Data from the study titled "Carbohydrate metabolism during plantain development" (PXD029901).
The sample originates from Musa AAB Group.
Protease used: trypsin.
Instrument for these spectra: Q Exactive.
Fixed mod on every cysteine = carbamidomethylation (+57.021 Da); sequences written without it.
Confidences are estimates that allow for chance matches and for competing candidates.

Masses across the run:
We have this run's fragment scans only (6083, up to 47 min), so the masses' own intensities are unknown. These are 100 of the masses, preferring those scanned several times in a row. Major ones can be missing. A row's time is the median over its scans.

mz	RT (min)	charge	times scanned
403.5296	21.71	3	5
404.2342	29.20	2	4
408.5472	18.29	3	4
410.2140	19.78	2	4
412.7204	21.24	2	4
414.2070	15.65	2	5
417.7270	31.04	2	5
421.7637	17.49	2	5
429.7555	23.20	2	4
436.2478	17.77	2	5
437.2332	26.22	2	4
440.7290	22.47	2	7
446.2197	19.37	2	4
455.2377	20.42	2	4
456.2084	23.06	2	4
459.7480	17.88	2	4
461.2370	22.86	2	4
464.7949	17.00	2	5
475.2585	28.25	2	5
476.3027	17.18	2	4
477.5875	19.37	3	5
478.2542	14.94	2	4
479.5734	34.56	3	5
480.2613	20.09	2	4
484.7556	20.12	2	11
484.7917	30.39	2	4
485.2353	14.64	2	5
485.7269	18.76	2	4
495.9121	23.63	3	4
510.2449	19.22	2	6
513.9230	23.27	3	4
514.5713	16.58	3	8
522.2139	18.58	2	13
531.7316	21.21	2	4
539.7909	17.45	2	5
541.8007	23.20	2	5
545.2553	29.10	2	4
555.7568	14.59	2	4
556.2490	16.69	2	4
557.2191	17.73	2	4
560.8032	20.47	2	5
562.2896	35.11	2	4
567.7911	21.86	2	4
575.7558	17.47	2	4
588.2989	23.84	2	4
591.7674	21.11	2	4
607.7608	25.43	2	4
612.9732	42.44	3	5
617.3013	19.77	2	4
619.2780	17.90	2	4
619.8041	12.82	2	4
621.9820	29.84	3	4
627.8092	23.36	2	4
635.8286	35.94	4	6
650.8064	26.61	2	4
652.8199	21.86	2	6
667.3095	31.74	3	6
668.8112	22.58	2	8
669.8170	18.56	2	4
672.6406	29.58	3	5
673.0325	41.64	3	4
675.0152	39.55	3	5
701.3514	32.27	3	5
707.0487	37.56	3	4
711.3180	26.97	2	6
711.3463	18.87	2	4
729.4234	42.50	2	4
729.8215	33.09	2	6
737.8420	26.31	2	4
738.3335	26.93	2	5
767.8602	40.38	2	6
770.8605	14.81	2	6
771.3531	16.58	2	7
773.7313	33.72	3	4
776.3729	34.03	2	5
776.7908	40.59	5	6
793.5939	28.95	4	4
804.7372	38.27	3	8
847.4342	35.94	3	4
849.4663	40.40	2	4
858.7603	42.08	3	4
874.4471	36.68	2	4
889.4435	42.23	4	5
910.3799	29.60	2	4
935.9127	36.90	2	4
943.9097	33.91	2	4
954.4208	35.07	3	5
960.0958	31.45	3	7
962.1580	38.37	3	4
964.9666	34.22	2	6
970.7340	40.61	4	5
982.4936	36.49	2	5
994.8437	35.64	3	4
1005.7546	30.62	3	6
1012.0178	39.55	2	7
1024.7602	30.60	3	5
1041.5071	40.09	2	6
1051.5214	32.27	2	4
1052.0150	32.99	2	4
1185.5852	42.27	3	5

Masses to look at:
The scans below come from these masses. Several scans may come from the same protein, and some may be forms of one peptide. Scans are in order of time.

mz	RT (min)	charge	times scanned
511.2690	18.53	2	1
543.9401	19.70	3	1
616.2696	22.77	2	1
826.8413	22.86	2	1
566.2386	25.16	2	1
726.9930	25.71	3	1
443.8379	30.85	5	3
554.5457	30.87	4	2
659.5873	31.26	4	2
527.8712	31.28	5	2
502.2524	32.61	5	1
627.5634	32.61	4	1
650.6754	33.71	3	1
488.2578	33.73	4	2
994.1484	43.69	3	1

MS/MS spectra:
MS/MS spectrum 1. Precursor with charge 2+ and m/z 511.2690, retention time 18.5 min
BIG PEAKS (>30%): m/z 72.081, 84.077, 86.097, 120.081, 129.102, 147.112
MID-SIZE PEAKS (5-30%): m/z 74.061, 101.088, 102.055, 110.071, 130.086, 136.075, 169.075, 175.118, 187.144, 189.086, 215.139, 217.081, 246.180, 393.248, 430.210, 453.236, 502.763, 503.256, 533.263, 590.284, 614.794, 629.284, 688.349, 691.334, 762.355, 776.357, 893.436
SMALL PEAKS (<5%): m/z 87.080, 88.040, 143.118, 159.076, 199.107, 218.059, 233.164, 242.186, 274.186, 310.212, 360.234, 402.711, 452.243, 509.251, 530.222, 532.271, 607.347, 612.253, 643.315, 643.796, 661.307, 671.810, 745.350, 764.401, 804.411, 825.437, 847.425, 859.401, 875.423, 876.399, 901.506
Peak assignments:
147.11  y1 +K
246.18  y2 +V
393.25  y3 +F
607.35  y5 +DV
893.44  y8 +GND
530.22  b5
629.28  b6 +V
776.36  b7 +F
875.42  b8 +V
129.10  y1-H2O
130.09  y1-NH3
876.40  y8-NH3
612.25  b6-NH3
847.43  a8
502.76  precursor-NH3^2+
72.08  imm V
88.04  imm D
120.08  imm F
Proposed peptides:
#1 KGNDDVFVK	very strong, 99%
Protein: (wild Malaysian banana) hypothetical protein (GSMUA_120480.1, A0A804IQ12, Musa acuminata)

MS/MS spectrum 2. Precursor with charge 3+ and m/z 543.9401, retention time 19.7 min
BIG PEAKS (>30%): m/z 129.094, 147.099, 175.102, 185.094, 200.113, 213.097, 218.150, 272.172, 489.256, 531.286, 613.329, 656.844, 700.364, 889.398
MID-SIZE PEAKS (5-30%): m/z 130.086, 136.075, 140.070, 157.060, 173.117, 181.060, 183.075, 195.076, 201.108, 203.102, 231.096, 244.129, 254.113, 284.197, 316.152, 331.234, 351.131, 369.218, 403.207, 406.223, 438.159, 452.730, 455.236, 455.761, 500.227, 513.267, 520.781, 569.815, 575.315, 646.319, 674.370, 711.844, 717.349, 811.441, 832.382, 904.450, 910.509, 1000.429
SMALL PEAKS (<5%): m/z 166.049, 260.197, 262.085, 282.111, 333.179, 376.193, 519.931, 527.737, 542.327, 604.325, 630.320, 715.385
Peak assignments:
218.15  y2 +AK
333.18  y3 +D
575.32  y5 +NK
811.44  y7 +HV
406.22  y7^2+
910.51  y8 +V
455.76  y8^2+
513.27  y9^2+ +D
569.82  y10^2+ +I
613.33  y11^2+ +S
656.84  y12^2+ +S
700.36  y13^2+ +S
231.10  b2 +ET
130.09  y1-NH3
316.15  y3-NH3
604.33  y11-H2O^2+
203.10  a2
Proposed peptides:
#1 ETSSSIDVHVNKDAK	very strong, 99%
Protein: (wild Malaysian banana) hypothetical protein (GSMUA_69330.1, A0A804I2R3, Musa acuminata)
Probable second peptide in the scan: AQGDADGALDR (2+, m/z 544.75): y5 531.29, y6 646.32, y7 717.35, y8 832.38, y9 889.40

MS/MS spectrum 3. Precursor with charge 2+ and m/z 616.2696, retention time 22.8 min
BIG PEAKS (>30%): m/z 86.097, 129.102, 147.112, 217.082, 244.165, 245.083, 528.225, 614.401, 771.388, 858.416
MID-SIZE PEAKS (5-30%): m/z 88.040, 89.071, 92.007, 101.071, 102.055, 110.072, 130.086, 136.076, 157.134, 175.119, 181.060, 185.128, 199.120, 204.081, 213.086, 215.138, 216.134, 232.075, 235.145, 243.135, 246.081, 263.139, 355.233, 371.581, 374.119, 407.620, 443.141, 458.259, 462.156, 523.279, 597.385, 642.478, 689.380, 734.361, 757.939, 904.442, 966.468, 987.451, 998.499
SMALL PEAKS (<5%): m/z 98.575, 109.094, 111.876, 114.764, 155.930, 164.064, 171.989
Peak assignments:
147.11  y1 +K
244.17  y2 +P
458.26  y4 +VD
771.39  y7 +PSE
858.42  y8 +S
987.45  y9 +E
374.12  b3 +DEE
129.10  y1-H2O
130.09  y1-NH3
443.14  b4-H2O
88.04  a1
217.08  a2
528.23  internal PSEVD
102.06  imm E
Proposed peptides:
#1 DEESPSEVDPK	very strong, 99%
Protein: (wild Malaysian banana) hypothetical protein (GSMUA_173680.1, A0A804JL42, Musa acuminata)

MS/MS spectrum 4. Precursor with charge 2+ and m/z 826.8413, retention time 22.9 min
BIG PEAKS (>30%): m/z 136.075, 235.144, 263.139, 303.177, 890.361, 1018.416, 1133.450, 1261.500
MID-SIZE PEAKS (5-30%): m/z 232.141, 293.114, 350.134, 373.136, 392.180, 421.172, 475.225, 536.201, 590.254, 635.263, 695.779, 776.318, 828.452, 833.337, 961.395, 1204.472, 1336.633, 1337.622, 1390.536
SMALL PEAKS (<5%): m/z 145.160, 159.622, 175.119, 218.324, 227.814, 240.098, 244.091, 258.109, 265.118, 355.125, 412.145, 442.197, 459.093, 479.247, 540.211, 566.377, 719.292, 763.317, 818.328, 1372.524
Peak assignments:
175.12  y1 +R
232.14  y2 +G
303.18  y3 +A
475.23  y5 +GD
590.25  y6 +D
719.29  y7 +E
776.32  y8 +G
833.34  y9 +G
890.36  y10 +G
961.40  y11 +A
1018.42  y12 +G
1133.45  y13 +D
1204.47  y14 +A
1261.50  y15 +G
1390.54  y16 +E
695.78  y16^2+
263.14  b2 +VY
392.18  b3 +E
635.26  b6 +GAD
763.32  b8 +GA
1372.52  y16-H2O
235.14  a2
818.33  precursor-NH3^2+
240.10  internal EGA-H2O
244.09  internal GAD
258.11  internal EGA
265.12  internal YE-CO
293.11  internal YE
350.13  internal YEG
373.14  internal EGAD
421.17  internal YEGA
136.08  imm Y
Proposed peptides:
#1 VYEGADGAGGGEDGDAGR	very strong, 99%
Protein: (wild Malaysian banana) hypothetical protein (GSMUA_120480.1, A0A804IQ12, Musa acuminata)

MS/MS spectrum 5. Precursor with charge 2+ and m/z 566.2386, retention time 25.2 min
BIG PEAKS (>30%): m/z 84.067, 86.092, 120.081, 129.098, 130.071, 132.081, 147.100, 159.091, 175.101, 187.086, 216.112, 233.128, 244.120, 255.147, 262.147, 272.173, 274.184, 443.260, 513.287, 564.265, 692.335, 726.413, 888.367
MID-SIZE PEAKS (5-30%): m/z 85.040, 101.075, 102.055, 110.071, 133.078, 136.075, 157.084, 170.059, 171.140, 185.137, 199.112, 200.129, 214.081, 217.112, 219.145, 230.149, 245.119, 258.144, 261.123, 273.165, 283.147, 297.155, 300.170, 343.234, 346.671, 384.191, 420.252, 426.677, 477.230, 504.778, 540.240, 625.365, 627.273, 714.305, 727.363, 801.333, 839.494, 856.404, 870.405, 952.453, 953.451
Peak assignments:
262.15  y2 +SR
540.24  y4 +YD
627.27  y5 +S
714.31  y6 +S
801.33  y7 +S
888.37  y8 +S
216.11  a2
136.08  imm Y
159.09  imm W
Proposed peptides:
#1 GWSSSSYDSR	very strong, 99%
Protein: (wild Malaysian banana) hypothetical protein (GSMUA_69330.1, A0A804I2R3, Musa acuminata)

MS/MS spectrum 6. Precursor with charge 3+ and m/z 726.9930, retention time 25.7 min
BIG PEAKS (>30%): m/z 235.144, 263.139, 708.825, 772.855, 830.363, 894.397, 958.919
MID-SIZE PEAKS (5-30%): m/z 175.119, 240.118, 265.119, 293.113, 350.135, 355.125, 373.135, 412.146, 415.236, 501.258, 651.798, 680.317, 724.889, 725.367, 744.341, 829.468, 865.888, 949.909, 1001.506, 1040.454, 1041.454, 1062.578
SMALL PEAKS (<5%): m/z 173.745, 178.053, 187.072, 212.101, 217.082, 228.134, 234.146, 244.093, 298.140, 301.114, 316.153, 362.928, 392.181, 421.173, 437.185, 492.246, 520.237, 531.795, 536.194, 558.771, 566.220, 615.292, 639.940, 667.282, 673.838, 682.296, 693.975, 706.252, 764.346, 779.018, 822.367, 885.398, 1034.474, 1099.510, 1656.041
Compared with scan 4, the neutral mass is about 526.29 Da heavier. Recurring here: that scan's b2, b3 and y1. Shifted by that mass, divided by the ion's charge: that scan's y3 to 829.47 (y7 here), y5 to 1001.51 (y9 here), y16^2+ to 958.92 (y20^2+ here).
Peak assignments:
175.12  y1 +R
829.47  y7
415.24  y7^2+
1001.51  y9 +GD
501.26  y9^2+
558.77  y10^2+ +D
651.80  y12^2+ +GE
680.32  y13^2+ +G
708.83  y14^2+ +G
744.34  y15^2+ +A
772.86  y16^2+ +G
830.36  y17^2+ +D
865.89  y18^2+ +A
894.40  y19^2+ +G
958.92  y20^2+ +E
1040.45  y21^2+ +Y
263.14  b2 +VY
392.18  b3 +E
520.24  b5 +GA
492.25  y9-H2O^2+
1099.51  y10-NH3
764.35  y16-NH3^2+
885.40  y19-H2O^2+
949.91  y20-H2O^2+
235.14  a2
187.07  internal EG
244.09  internal GAD
265.12  internal YE-CO
293.11  internal YE
301.11  internal GADG
350.14  internal YEG
373.14  internal EGAD
421.17  internal YEGA
Proposed peptides:
#1 VYEGADGAGGGEDGDAGRLQER	very strong, 99%
Protein: (wild Malaysian banana) hypothetical protein (GSMUA_120480.1, A0A804IQ12, Musa acuminata)

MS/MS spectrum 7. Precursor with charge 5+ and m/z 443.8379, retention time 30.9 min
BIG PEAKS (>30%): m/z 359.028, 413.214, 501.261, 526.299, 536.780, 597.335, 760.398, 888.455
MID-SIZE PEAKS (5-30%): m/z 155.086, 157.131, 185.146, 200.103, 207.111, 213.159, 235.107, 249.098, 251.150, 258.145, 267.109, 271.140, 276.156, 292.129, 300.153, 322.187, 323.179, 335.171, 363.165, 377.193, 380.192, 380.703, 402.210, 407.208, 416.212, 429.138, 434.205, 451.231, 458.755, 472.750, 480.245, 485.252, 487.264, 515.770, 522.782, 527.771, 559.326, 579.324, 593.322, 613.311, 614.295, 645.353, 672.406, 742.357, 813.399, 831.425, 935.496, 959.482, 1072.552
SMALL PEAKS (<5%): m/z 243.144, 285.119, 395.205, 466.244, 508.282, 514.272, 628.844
Peak assignments:
276.16  y2 +EK
413.21  y3 +H
207.11  y3^2+
526.30  y4 +L
597.34  y5 +A
760.40  y6 +Y
380.70  y6^2+
888.46  y8 +GA
480.25  y9^2+ +A
515.77  y10^2+ +A
395.21  b3 +HKE
645.35  b5 +HL
323.18  b5^2+
416.21  b7^2+ +GE
472.75  b8^2+ +L
501.26  b9^2+ +G
1072.55  b10 +A
536.78  b10^2+
593.32  b11^2+ +L
628.84  b12^2+ +A
258.15  y2-H2O
508.28  y4-H2O
579.32  y5-H2O
377.19  b3-H2O
813.40  b7-H2O
407.21  b7-H2O^2+
527.77  b10-H2O^2+
200.10  internal AAG
235.11  internal AY
249.10  internal EH-H2O
251.15  internal HL
267.11  internal EH
271.14  internal AAGA
292.13  internal GAY
300.15  internal LGE
322.19  internal ALH
363.17  internal AGAY
380.19  internal EHL
451.23  internal ALHE
485.25  internal YALH
Proposed peptides:
#1 HKEHLGELGALAAGAYALHEK	very strong, 98%
Protein: (wild Malaysian banana) hypothetical protein (GSMUA_173680.1, A0A804JL42, Musa acuminata)

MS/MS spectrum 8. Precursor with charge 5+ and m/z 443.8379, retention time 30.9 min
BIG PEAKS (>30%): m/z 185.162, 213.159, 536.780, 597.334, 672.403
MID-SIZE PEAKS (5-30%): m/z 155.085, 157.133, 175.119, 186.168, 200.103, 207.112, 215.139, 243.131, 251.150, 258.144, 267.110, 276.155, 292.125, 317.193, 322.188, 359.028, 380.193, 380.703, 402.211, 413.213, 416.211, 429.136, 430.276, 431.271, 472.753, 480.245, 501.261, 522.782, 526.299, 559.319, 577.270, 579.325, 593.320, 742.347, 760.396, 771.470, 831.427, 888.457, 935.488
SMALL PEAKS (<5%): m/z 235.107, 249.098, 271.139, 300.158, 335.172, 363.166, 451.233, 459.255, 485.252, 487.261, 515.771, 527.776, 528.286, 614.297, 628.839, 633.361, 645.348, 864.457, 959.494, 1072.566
Same precursor as scan 7 and at about the same time. Shared peaks include scan 7's y3^2+, y4, y5, y6, y6^2+, y8, y9^2+ and y10^2+.
Peak assignments:
276.16  y2 +EK
413.21  y3 +H
207.11  y3^2+
526.30  y4 +L
597.33  y5 +A
760.40  y6 +Y
380.70  y6^2+
888.46  y8 +GA
959.49  y9 +A
480.25  y9^2+
515.77  y10^2+ +A
645.35  b5
416.21  b7^2+ +GE
472.75  b8^2+ +L
501.26  b9^2+ +G
1072.57  b10 +A
536.78  b10^2+
593.32  b11^2+ +L
628.84  b12^2+ +A
258.14  y2-H2O
579.33  y5-H2O
527.78  b10-H2O^2+
200.10  internal AAG
271.14  internal AAGA
300.16  internal LGE
322.19  internal ALH
363.17  internal AGAY
380.19  internal EHL
451.23  internal ALHE
485.25  internal YALH
Proposed peptides:
#1 HKEHLGELGALAAGAYALHEK	very strong, 99%
Protein: (wild Malaysian banana) hypothetical protein (GSMUA_173680.1, A0A804JL42, Musa acuminata)

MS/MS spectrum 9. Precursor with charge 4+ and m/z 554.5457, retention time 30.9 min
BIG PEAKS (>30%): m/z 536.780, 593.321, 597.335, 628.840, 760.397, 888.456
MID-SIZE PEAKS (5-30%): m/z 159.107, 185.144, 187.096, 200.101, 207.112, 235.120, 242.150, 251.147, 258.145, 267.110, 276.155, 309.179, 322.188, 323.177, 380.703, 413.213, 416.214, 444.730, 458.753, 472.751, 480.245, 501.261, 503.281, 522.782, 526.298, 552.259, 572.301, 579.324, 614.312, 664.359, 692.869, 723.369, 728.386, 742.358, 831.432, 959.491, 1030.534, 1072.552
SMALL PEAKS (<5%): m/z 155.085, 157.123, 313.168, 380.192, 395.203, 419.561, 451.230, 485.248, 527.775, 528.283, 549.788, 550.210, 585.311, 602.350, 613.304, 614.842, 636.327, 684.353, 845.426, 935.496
The same neutral mass as scan 7, in a different charge state and at about the same time. Recurring here: that scan's y3, y3^2+, y4, y5, y6, y6^2+, y8 and y9^2+.
Peak assignments:
276.16  y2 +EK
413.21  y3 +H
207.11  y3^2+
526.30  y4 +L
597.34  y5 +A
760.40  y6 +Y
380.70  y6^2+
831.43  y7 +A
888.46  y8 +G
444.73  y8^2+
959.49  y9 +A
480.25  y9^2+
1030.53  y10 +A
395.20  b3 +HKE
323.18  b5^2+ +HL
472.75  b8^2+ +GEL
501.26  b9^2+ +G
1072.55  b10 +A
536.78  b10^2+
593.32  b11^2+ +L
628.84  b12^2+ +A
419.56  b12^3+
664.36  b13^2+ +A
692.87  b14^2+ +G
728.39  b15^2+ +A
258.15  y2-H2O
579.32  y5-H2O
684.35  b6-H2O
527.78  b10-H2O^2+
200.10  internal AAG
242.15  internal LGA
267.11  internal EH
322.19  internal ALH
380.19  internal EHL
451.23  internal ALHE
485.25  internal YALH
Proposed peptides:
#1 HKEHLGELGALAAGAYALHEK	very strong, 99%
Protein: (wild Malaysian banana) hypothetical protein (GSMUA_173680.1, A0A804JL42, Musa acuminata)

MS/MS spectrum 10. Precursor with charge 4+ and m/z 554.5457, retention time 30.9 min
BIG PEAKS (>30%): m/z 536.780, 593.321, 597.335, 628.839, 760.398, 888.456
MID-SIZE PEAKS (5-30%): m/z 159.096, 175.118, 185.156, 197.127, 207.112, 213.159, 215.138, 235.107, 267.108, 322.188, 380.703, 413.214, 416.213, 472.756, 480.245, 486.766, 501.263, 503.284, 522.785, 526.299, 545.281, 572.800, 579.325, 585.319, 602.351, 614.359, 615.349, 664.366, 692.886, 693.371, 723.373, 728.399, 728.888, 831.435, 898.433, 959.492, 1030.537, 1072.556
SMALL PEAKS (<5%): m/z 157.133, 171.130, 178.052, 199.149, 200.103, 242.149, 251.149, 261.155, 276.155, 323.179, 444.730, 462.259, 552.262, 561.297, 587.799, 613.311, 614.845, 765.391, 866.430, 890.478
The same precursor as scan 9 and at about the same time. Shared peaks include scan 9's y6, y6^2+, y7, y8, y8^2+, y9, y9^2+ and y10.
Peak assignments:
276.16  y2 +EK
413.21  y3 +H
207.11  y3^2+
526.30  y4 +L
597.34  y5 +A
760.40  y6 +Y
380.70  y6^2+
831.44  y7 +A
888.46  y8 +G
444.73  y8^2+
959.49  y9 +A
480.25  y9^2+
1030.54  y10 +A
692.89  y14^2+
462.26  y14^3+
693.37  y20^3+
323.18  b5^2+
416.21  b7^2+ +GE
472.76  b8^2+ +L
501.26  b9^2+ +G
1072.56  b10 +A
536.78  b10^2+
593.32  b11^2+ +L
628.84  b12^2+ +A
664.37  b13^2+ +A
728.40  b15^2+ +GA
579.33  y5-H2O
200.10  internal AAG
235.11  internal AY
242.15  internal LGA
251.15  internal HL
267.11  internal EH
322.19  internal ALH
Proposed peptides:
#1 HKEHLGELGALAAGAYALHEK	very strong, 99%
Protein: (wild Malaysian banana) hypothetical protein (GSMUA_173680.1, A0A804JL42, Musa acuminata)

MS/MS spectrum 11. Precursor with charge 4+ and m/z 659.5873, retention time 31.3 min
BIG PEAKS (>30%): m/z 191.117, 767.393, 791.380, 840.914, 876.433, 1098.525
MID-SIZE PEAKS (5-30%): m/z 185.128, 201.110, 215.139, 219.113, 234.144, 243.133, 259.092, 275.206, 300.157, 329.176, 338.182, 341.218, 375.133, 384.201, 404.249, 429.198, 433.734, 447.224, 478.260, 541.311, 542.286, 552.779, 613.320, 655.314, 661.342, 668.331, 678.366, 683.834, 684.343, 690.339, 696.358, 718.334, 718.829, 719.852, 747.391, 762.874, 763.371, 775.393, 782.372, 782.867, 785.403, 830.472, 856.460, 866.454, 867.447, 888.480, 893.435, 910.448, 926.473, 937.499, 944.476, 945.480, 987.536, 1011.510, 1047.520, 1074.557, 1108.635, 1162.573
Peak assignments:
275.21  y2 +KK
404.25  y3 +E
541.31  y4 +H
678.37  y5 +H
944.48  y7 +HE
1162.57  y9 +AF
655.31  y10^2+ +F
683.83  y11^2+ +G
762.87  y13^2+ +SA
791.38  y14^2+ +G
840.91  y15^2+ +V
876.43  y16^2+ +A
1047.52  y20^2+
300.16  b3 +VAE
429.20  b4 +E
542.29  b5 +I
613.32  b6 +A
684.34  b7 +A
785.40  b8 +T
661.34  y5-NH3
926.47  y7-H2O
782.37  y14-H2O^2+
782.87  y14-NH3^2+
767.39  b8-H2O
866.45  b9-H2O
937.50  b10-H2O
185.13  internal IA
191.12  internal FA-CO
215.14  internal EI-CO
219.11  internal FA
243.13  internal EI
259.09  internal EE
763.37  y13^2+ 13C
Proposed peptides:
#1 VAEEIAATVAVGSAGFAFHEHHEKK	very strong, 99%
Protein: (wild Malaysian banana) hypothetical protein (GSMUA_173680.1, A0A804JL42, Musa acuminata)

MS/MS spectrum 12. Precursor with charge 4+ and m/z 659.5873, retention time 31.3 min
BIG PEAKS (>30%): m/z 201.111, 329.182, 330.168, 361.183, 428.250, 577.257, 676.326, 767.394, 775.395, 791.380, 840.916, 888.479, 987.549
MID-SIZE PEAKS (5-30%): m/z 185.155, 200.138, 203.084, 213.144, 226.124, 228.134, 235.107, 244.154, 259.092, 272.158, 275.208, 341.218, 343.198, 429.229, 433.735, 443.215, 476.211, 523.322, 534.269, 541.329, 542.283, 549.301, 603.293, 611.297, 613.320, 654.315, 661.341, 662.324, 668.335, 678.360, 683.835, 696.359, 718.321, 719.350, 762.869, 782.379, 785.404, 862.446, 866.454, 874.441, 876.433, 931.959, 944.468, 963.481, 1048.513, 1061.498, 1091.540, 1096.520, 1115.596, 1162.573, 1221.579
Same precursor as scan 11 and at about the same time. Recurring here: that scan's y5, y7, y9, y11^2+, y13^2+, y14^2+, y15^2+ and y16^2+.
Peak assignments:
275.21  y2 +KK
678.36  y5 +HHE
944.47  y7 +HE
1091.54  y8 +F
1162.57  y9 +A
683.84  y11^2+ +GF
719.35  y12^2+ +A
762.87  y13^2+ +S
791.38  y14^2+ +G
840.92  y15^2+ +V
876.43  y16^2+ +A
542.28  b5
613.32  b6 +A
785.40  b8 +AT
661.34  y5-NH3
782.38  y14-H2O^2+
767.39  b8-H2O
866.45  b9-H2O
272.16  a3
228.13  internal AVG
343.20  internal AATV
443.22  internal AEEI
Proposed peptides:
#1 VAEEIAATVAVGSAGFAFHEHHEKK	very strong, 99%
Protein: (wild Malaysian banana) hypothetical protein (GSMUA_173680.1, A0A804JL42, Musa acuminata)

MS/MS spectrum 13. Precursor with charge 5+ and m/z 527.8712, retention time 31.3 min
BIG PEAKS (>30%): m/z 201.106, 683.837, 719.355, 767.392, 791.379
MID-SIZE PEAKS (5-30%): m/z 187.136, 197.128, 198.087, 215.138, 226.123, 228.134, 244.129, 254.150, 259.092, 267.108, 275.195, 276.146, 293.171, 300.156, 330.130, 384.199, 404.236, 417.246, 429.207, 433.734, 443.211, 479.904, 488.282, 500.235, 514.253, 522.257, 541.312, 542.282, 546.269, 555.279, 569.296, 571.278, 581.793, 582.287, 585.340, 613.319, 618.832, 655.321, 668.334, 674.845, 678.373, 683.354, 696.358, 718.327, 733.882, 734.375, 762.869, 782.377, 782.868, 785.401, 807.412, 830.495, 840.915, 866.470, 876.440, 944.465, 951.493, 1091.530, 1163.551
The same neutral mass as scan 11, in a different charge state and at about the same time. Recurring here: scan 11's y5, y7, y10^2+, y11^2+, y13^2+, y14^2+, y15^2+ and y16^2+.
Peak assignments:
541.31  y4
678.37  y5 +H
807.41  y6 +E
944.47  y7 +H
1091.53  y8 +F
546.27  y8^2+
581.79  y9^2+ +A
655.32  y10^2+ +F
683.84  y11^2+ +G
719.36  y12^2+ +A
479.90  y12^3+
762.87  y13^2+ +S
791.38  y14^2+ +G
840.92  y15^2+ +V
876.44  y16^2+ +A
300.16  b3 +VAE
542.28  b5 +EI
613.32  b6 +A
785.40  b8 +AT
782.38  y14-H2O^2+
782.87  y14-NH3^2+
767.39  b8-H2O
866.47  b9-H2O
228.13  internal AVG
244.13  internal AAT
259.09  internal EE
267.11  internal HE
330.13  internal AEE
443.21  internal AEEI
Proposed peptides:
#1 VAEEIAATVAVGSAGFAFHEHHEKK	very strong, 99%
Protein: (wild Malaysian banana) hypothetical protein (GSMUA_173680.1, A0A804JL42, Musa acuminata)

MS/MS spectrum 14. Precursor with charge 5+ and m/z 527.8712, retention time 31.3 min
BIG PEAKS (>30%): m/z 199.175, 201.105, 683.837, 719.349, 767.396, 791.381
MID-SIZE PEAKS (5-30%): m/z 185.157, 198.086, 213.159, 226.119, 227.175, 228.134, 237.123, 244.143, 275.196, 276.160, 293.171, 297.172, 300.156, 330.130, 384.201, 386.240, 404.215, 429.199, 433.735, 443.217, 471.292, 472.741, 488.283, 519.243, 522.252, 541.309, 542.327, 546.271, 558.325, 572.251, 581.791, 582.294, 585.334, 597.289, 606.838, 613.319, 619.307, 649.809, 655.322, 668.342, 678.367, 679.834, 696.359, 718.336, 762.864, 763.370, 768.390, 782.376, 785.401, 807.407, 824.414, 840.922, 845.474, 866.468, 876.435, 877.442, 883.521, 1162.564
The same precursor as scan 13 and at about the same time. The peaks in common include scan 13's y9^2+, y10^2+, y11^2+, y12^2+, y13^2+, y14^2+, y15^2+ and y16^2+.
Peak assignments:
541.31  y4
678.37  y5 +H
807.41  y6 +E
404.22  y6^2+
472.74  y7^2+ +H
546.27  y8^2+ +F
1162.56  y9 +A
581.79  y9^2+
655.32  y10^2+ +F
683.84  y11^2+ +G
719.35  y12^2+ +A
762.86  y13^2+ +S
791.38  y14^2+ +G
840.92  y15^2+ +V
876.44  y16^2+ +A
300.16  b3 +VAE
429.20  b4 +E
613.32  b6 +IA
785.40  b8 +AT
386.24  y3-H2O
782.38  y14-H2O^2+
767.40  b8-H2O
866.47  b9-H2O
228.13  internal AVG
330.13  internal AEE
582.29  y9^2+ 13C
Proposed peptides:
#1 VAEEIAATVAVGSAGFAFHEHHEKK	very strong, 99%
Protein: (wild Malaysian banana) hypothetical protein (GSMUA_173680.1, A0A804JL42, Musa acuminata)

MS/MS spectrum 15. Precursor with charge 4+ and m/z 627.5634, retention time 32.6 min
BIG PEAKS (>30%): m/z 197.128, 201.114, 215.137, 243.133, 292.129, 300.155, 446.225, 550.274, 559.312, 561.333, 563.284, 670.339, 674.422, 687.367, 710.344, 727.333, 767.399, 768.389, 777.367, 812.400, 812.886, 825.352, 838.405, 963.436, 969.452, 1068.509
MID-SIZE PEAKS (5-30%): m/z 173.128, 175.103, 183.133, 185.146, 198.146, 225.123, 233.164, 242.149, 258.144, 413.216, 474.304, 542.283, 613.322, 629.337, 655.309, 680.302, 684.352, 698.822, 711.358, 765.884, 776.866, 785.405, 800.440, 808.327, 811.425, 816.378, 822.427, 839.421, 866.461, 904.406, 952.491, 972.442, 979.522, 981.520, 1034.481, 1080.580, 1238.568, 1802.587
Relative to scan 13, the neutral mass is about 128.10 Da lighter. Shared peaks include scan 13's b3, b5, b6 and b8. Moved by the same mass, divided by the ion's charge: that scan's y4 to 413.22 (y3 here), y5 to 550.27 (y4 here), y7 to 816.38 (y6 here), y8 to 963.44 (y7 here), y12^2+ to 655.31 (y11^2+ here).
Peak assignments:
413.22  y3 +HEK
550.27  y4 +H
816.38  y6 +HE
963.44  y7 +F
1034.48  y8 +A
1238.57  y10 +GF
655.31  y11^2+ +A
698.82  y12^2+ +S
727.33  y13^2+ +G
776.87  y14^2+ +V
812.40  y15^2+ +A
300.16  b3 +VAE
542.28  b5 +EI
613.32  b6 +A
684.35  b7 +A
785.41  b8 +T
258.14  y2-H2O
767.40  b8-H2O
866.46  b9-H2O
Proposed peptides:
#1 VAEEIAATVAVGSAGFAFHEHHEK	very strong, 99%
Protein: (wild Malaysian banana) hypothetical protein (GSMUA_173680.1, A0A804JL42, Musa acuminata)

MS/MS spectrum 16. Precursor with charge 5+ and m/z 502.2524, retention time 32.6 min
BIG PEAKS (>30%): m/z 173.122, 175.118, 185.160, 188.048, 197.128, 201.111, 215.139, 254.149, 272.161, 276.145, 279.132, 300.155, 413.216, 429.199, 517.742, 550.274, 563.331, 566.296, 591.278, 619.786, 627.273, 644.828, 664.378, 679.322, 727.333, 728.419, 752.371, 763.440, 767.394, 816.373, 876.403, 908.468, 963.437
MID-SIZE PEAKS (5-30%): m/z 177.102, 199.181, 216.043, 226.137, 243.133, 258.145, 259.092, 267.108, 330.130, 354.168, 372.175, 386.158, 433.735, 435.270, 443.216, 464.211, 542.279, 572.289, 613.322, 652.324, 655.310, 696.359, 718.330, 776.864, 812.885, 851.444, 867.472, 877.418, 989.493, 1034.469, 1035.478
The same neutral mass as scan 15, at another charge and at about the same time. The peaks in common include that scan's y3, y4, y6, y7, y8, y11^2+, y13^2+ and y14^2+.
Peak assignments:
413.22  y3 +HEK
550.27  y4 +H
679.32  y5 +E
816.37  y6 +H
963.44  y7 +F
1034.47  y8 +A
517.74  y8^2+
591.28  y9^2+ +F
619.79  y10^2+ +G
655.31  y11^2+ +A
727.33  y13^2+ +GS
776.86  y14^2+ +V
300.16  b3 +VAE
429.20  b4 +E
542.28  b5 +I
613.32  b6 +A
258.15  y2-H2O
718.33  y13-H2O^2+
767.39  b8-H2O
272.16  a3
330.13  internal AEE
354.17  internal EEI-H2O
372.18  internal EEI
443.22  internal AEEI
Proposed peptides:
#1 VAEEIAATVAVGSAGFAFHEHHEK	very strong, 99%
Protein: (wild Malaysian banana) hypothetical protein (GSMUA_173680.1, A0A804JL42, Musa acuminata)

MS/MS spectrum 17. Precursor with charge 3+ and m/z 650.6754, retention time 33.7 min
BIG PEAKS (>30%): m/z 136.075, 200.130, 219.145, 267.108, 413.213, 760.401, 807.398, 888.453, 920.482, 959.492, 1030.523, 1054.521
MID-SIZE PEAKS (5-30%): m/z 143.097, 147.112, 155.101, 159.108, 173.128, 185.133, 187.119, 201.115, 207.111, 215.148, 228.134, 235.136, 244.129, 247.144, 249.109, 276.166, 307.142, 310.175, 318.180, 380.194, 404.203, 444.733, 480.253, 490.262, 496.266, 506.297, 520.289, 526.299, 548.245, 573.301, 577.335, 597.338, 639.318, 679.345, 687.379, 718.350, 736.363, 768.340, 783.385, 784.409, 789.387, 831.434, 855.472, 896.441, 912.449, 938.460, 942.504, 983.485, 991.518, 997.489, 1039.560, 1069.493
Relative to scan 7, this peptide measures about 265.15 Da lighter. The peaks in common include scan 7's y3, y3^2+, y4, y5, y6, y8 and y9^2+. Shifted by that mass, divided by the ion's charge: that scan's b5 to 380.19 (b3 here), b10 to 807.40 (b8 here), b10^2+ to 404.20 (b8^2+ here), b12^2+ to 496.27 (b10^2+ here).
Peak assignments:
147.11  y1 +K
413.21  y3 +HE
207.11  y3^2+
526.30  y4 +L
597.34  y5 +A
760.40  y6 +Y
831.43  y7 +A
888.45  y8 +G
444.73  y8^2+
959.49  y9 +A
480.25  y9^2+
1030.52  y10 +A
267.11  b2 +EH
380.19  b3 +L
679.35  b6 +GEL
736.36  b7 +G
807.40  b8 +A
404.20  b8^2+
920.48  b9 +L
991.52  b10 +A
496.27  b10^2+
548.25  b5-H2O
718.35  b7-H2O
789.39  b8-H2O
136.08  imm Y
Proposed peptides:
#1 EHLGELGALAAGAYALHEK	very strong, 99%
Protein: (wild Malaysian banana) hypothetical protein (GSMUA_173680.1, A0A804JL42, Musa acuminata)

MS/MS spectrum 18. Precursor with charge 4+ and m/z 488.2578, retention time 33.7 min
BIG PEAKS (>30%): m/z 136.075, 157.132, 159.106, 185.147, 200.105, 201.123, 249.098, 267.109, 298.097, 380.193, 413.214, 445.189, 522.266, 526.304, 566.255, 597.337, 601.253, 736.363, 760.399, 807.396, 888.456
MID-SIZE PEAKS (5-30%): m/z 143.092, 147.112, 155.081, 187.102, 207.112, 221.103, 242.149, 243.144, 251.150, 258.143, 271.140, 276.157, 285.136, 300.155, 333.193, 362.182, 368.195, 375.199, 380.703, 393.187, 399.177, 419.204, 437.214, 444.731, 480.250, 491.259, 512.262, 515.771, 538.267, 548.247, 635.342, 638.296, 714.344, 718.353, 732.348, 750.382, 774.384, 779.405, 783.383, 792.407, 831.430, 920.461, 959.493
The same neutral mass as scan 17, in a different charge state and at about the same time. Recurring here: that scan's y4, y5, y6, y7, y8, y8^2+, y9 and y9^2+.
Peak assignments:
147.11  y1 +K
276.16  y2 +E
413.21  y3 +H
207.11  y3^2+
526.30  y4 +L
597.34  y5 +A
760.40  y6 +Y
380.70  y6^2+
831.43  y7 +A
888.46  y8 +G
444.73  y8^2+
959.49  y9 +A
480.25  y9^2+
515.77  y10^2+ +A
267.11  b2 +EH
380.19  b3 +L
437.21  b4 +G
566.26  b5 +E
736.36  b7 +LG
807.40  b8 +A
258.14  y2-H2O
249.10  b2-H2O
362.18  b3-H2O
419.20  b4-H2O
548.25  b5-H2O
718.35  b7-H2O
779.41  a8
242.15  internal LGA
251.15  internal HL
271.14  internal AAGA
300.16  internal LGE
136.08  imm Y
Proposed peptides:
#1 EHLGELGALAAGAYALHEK	very strong, 99%
Protein: (wild Malaysian banana) hypothetical protein (GSMUA_173680.1, A0A804JL42, Musa acuminata)

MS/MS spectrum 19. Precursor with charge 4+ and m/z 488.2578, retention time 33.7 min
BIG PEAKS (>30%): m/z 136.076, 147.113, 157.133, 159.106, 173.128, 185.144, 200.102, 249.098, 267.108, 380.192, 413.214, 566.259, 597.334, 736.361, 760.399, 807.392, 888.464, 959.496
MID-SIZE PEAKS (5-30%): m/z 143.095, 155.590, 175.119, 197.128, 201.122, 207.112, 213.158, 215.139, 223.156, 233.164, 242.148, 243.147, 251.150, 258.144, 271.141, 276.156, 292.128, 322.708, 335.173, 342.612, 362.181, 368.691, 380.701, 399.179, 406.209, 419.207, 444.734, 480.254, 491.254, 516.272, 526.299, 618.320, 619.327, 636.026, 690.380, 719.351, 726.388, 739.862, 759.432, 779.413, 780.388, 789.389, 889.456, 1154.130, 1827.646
Same precursor as scan 18 and at about the same time. The peaks in common include that scan's y4, y5, y6, y6^2+, y8, y8^2+, y9 and y9^2+.
Peak assignments:
147.11  y1 +K
276.16  y2 +E
413.21  y3 +H
207.11  y3^2+
526.30  y4 +L
597.33  y5 +A
760.40  y6 +Y
380.70  y6^2+
888.46  y8 +GA
444.73  y8^2+
959.50  y9 +A
480.25  y9^2+
267.11  b2 +EH
380.19  b3 +L
566.26  b5 +GE
736.36  b7 +LG
368.69  b7^2+
807.39  b8 +A
258.14  y2-H2O
249.10  b2-H2O
362.18  b3-H2O
419.21  b4-H2O
789.39  b8-H2O
200.10  internal AAG
223.16  internal HL-CO
242.15  internal LGA
251.15  internal HL
271.14  internal AAGA
292.13  internal GAY
136.08  imm Y
Proposed peptides:
#1 EHLGELGALAAGAYALHEK	very strong, 99%
Protein: (wild Malaysian banana) hypothetical protein (GSMUA_173680.1, A0A804JL42, Musa acuminata)

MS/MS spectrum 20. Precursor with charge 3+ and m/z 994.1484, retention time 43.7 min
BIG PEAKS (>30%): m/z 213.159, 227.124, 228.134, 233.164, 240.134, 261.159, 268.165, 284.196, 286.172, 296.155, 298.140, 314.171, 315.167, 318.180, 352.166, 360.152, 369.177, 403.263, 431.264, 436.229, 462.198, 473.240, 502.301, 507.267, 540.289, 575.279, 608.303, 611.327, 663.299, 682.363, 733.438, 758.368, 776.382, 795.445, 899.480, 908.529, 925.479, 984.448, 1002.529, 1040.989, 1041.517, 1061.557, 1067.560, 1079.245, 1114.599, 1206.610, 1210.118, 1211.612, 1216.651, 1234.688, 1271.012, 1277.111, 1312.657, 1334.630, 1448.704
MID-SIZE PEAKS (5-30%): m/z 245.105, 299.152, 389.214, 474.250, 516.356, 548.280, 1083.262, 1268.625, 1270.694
Peak assignments:
540.29  y4
611.33  y5 +A
682.36  y6 +A
795.45  y7 +I
908.53  y8 +L
1234.69  y11 +PTQ
984.45  y18^2+
1040.99  y19^2+ +L
1277.11  y23^2+
314.17  b3 +(ac)-ASI
286.17  a3
284.20  internal LLG
315.17  internal SIN
360.15  internal PFD
473.24  internal PFDL
Proposed peptides:
#1 (ac)-ASINPFDLLGDDDSEDPTQLIAAHQQK	strong, 90%
Protein: (wild Malaysian banana) hypothetical protein (GSMUA_120480.1, A0A804IQ12, Musa acuminata)

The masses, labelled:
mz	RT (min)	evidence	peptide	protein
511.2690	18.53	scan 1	KGNDDVFVK	(wild Malaysian banana) hypothetical protein (A0A804IQ12)
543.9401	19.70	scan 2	ETSSSIDVHVNKDAK	(wild Malaysian banana) hypothetical protein (A0A804I2R3)
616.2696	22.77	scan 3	DEESPSEVDPK	(wild Malaysian banana) hypothetical protein (A0A804JL42)
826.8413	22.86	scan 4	VYEGADGAGGGEDGDAGR	(wild Malaysian banana) hypothetical protein (A0A804IQ12)
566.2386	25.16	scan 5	GWSSSSYDSR	(wild Malaysian banana) hypothetical protein (A0A804I2R3)
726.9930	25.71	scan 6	VYEGADGAGGGEDGDAGRLQER	(wild Malaysian banana) hypothetical protein (A0A804IQ12)
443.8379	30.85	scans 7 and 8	HKEHLGELGALAAGAYALHEK	(wild Malaysian banana) hypothetical protein (A0A804JL42)
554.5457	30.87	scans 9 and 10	HKEHLGELGALAAGAYALHEK	(wild Malaysian banana) hypothetical protein (A0A804JL42)
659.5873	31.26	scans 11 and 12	VAEEIAATVAVGSAGFAFHEHHEKK	(wild Malaysian banana) hypothetical protein (A0A804JL42)
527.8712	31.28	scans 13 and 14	VAEEIAATVAVGSAGFAFHEHHEKK	(wild Malaysian banana) hypothetical protein (A0A804JL42)
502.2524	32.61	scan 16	VAEEIAATVAVGSAGFAFHEHHEK	(wild Malaysian banana) hypothetical protein (A0A804JL42)
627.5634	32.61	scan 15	VAEEIAATVAVGSAGFAFHEHHEK	(wild Malaysian banana) hypothetical protein (A0A804JL42)
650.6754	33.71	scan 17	EHLGELGALAAGAYALHEK	(wild Malaysian banana) hypothetical protein (A0A804JL42)
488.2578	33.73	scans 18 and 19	EHLGELGALAAGAYALHEK	(wild Malaysian banana) hypothetical protein (A0A804JL42)
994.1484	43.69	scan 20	(ac)-ASINPFDLLGDDDSEDPTQLIAAHQQK	(wild Malaysian banana) hypothetical protein (A0A804IQ12)

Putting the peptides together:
- Scans 1, 4, 6 and 20: 4 peptides of (wild Malaysian banana) hypothetical protein (GSMUA_120480.1, A0A804IQ12, Musa acuminata). These scans cover residues 2-28, 109-130 and 292-300 of its 385 residues.
- Scans 2 and 5: 2 peptides of (wild Malaysian banana) hypothetical protein (GSMUA_69330.1, A0A804I2R3, Musa acuminata). These scans cover residues 56-70 and 186-195 of its 235 residues.
- Scans 3, 7, 8, 9, 10, 11, 12, 13, 14, 15, 16, 17, 18 and 19: 5 peptides of (wild Malaysian banana) hypothetical protein (GSMUA_173680.1, A0A804JL42, Musa acuminata). These scans cover residues 18-28, 36-56 and 71-95 of its 103 residues.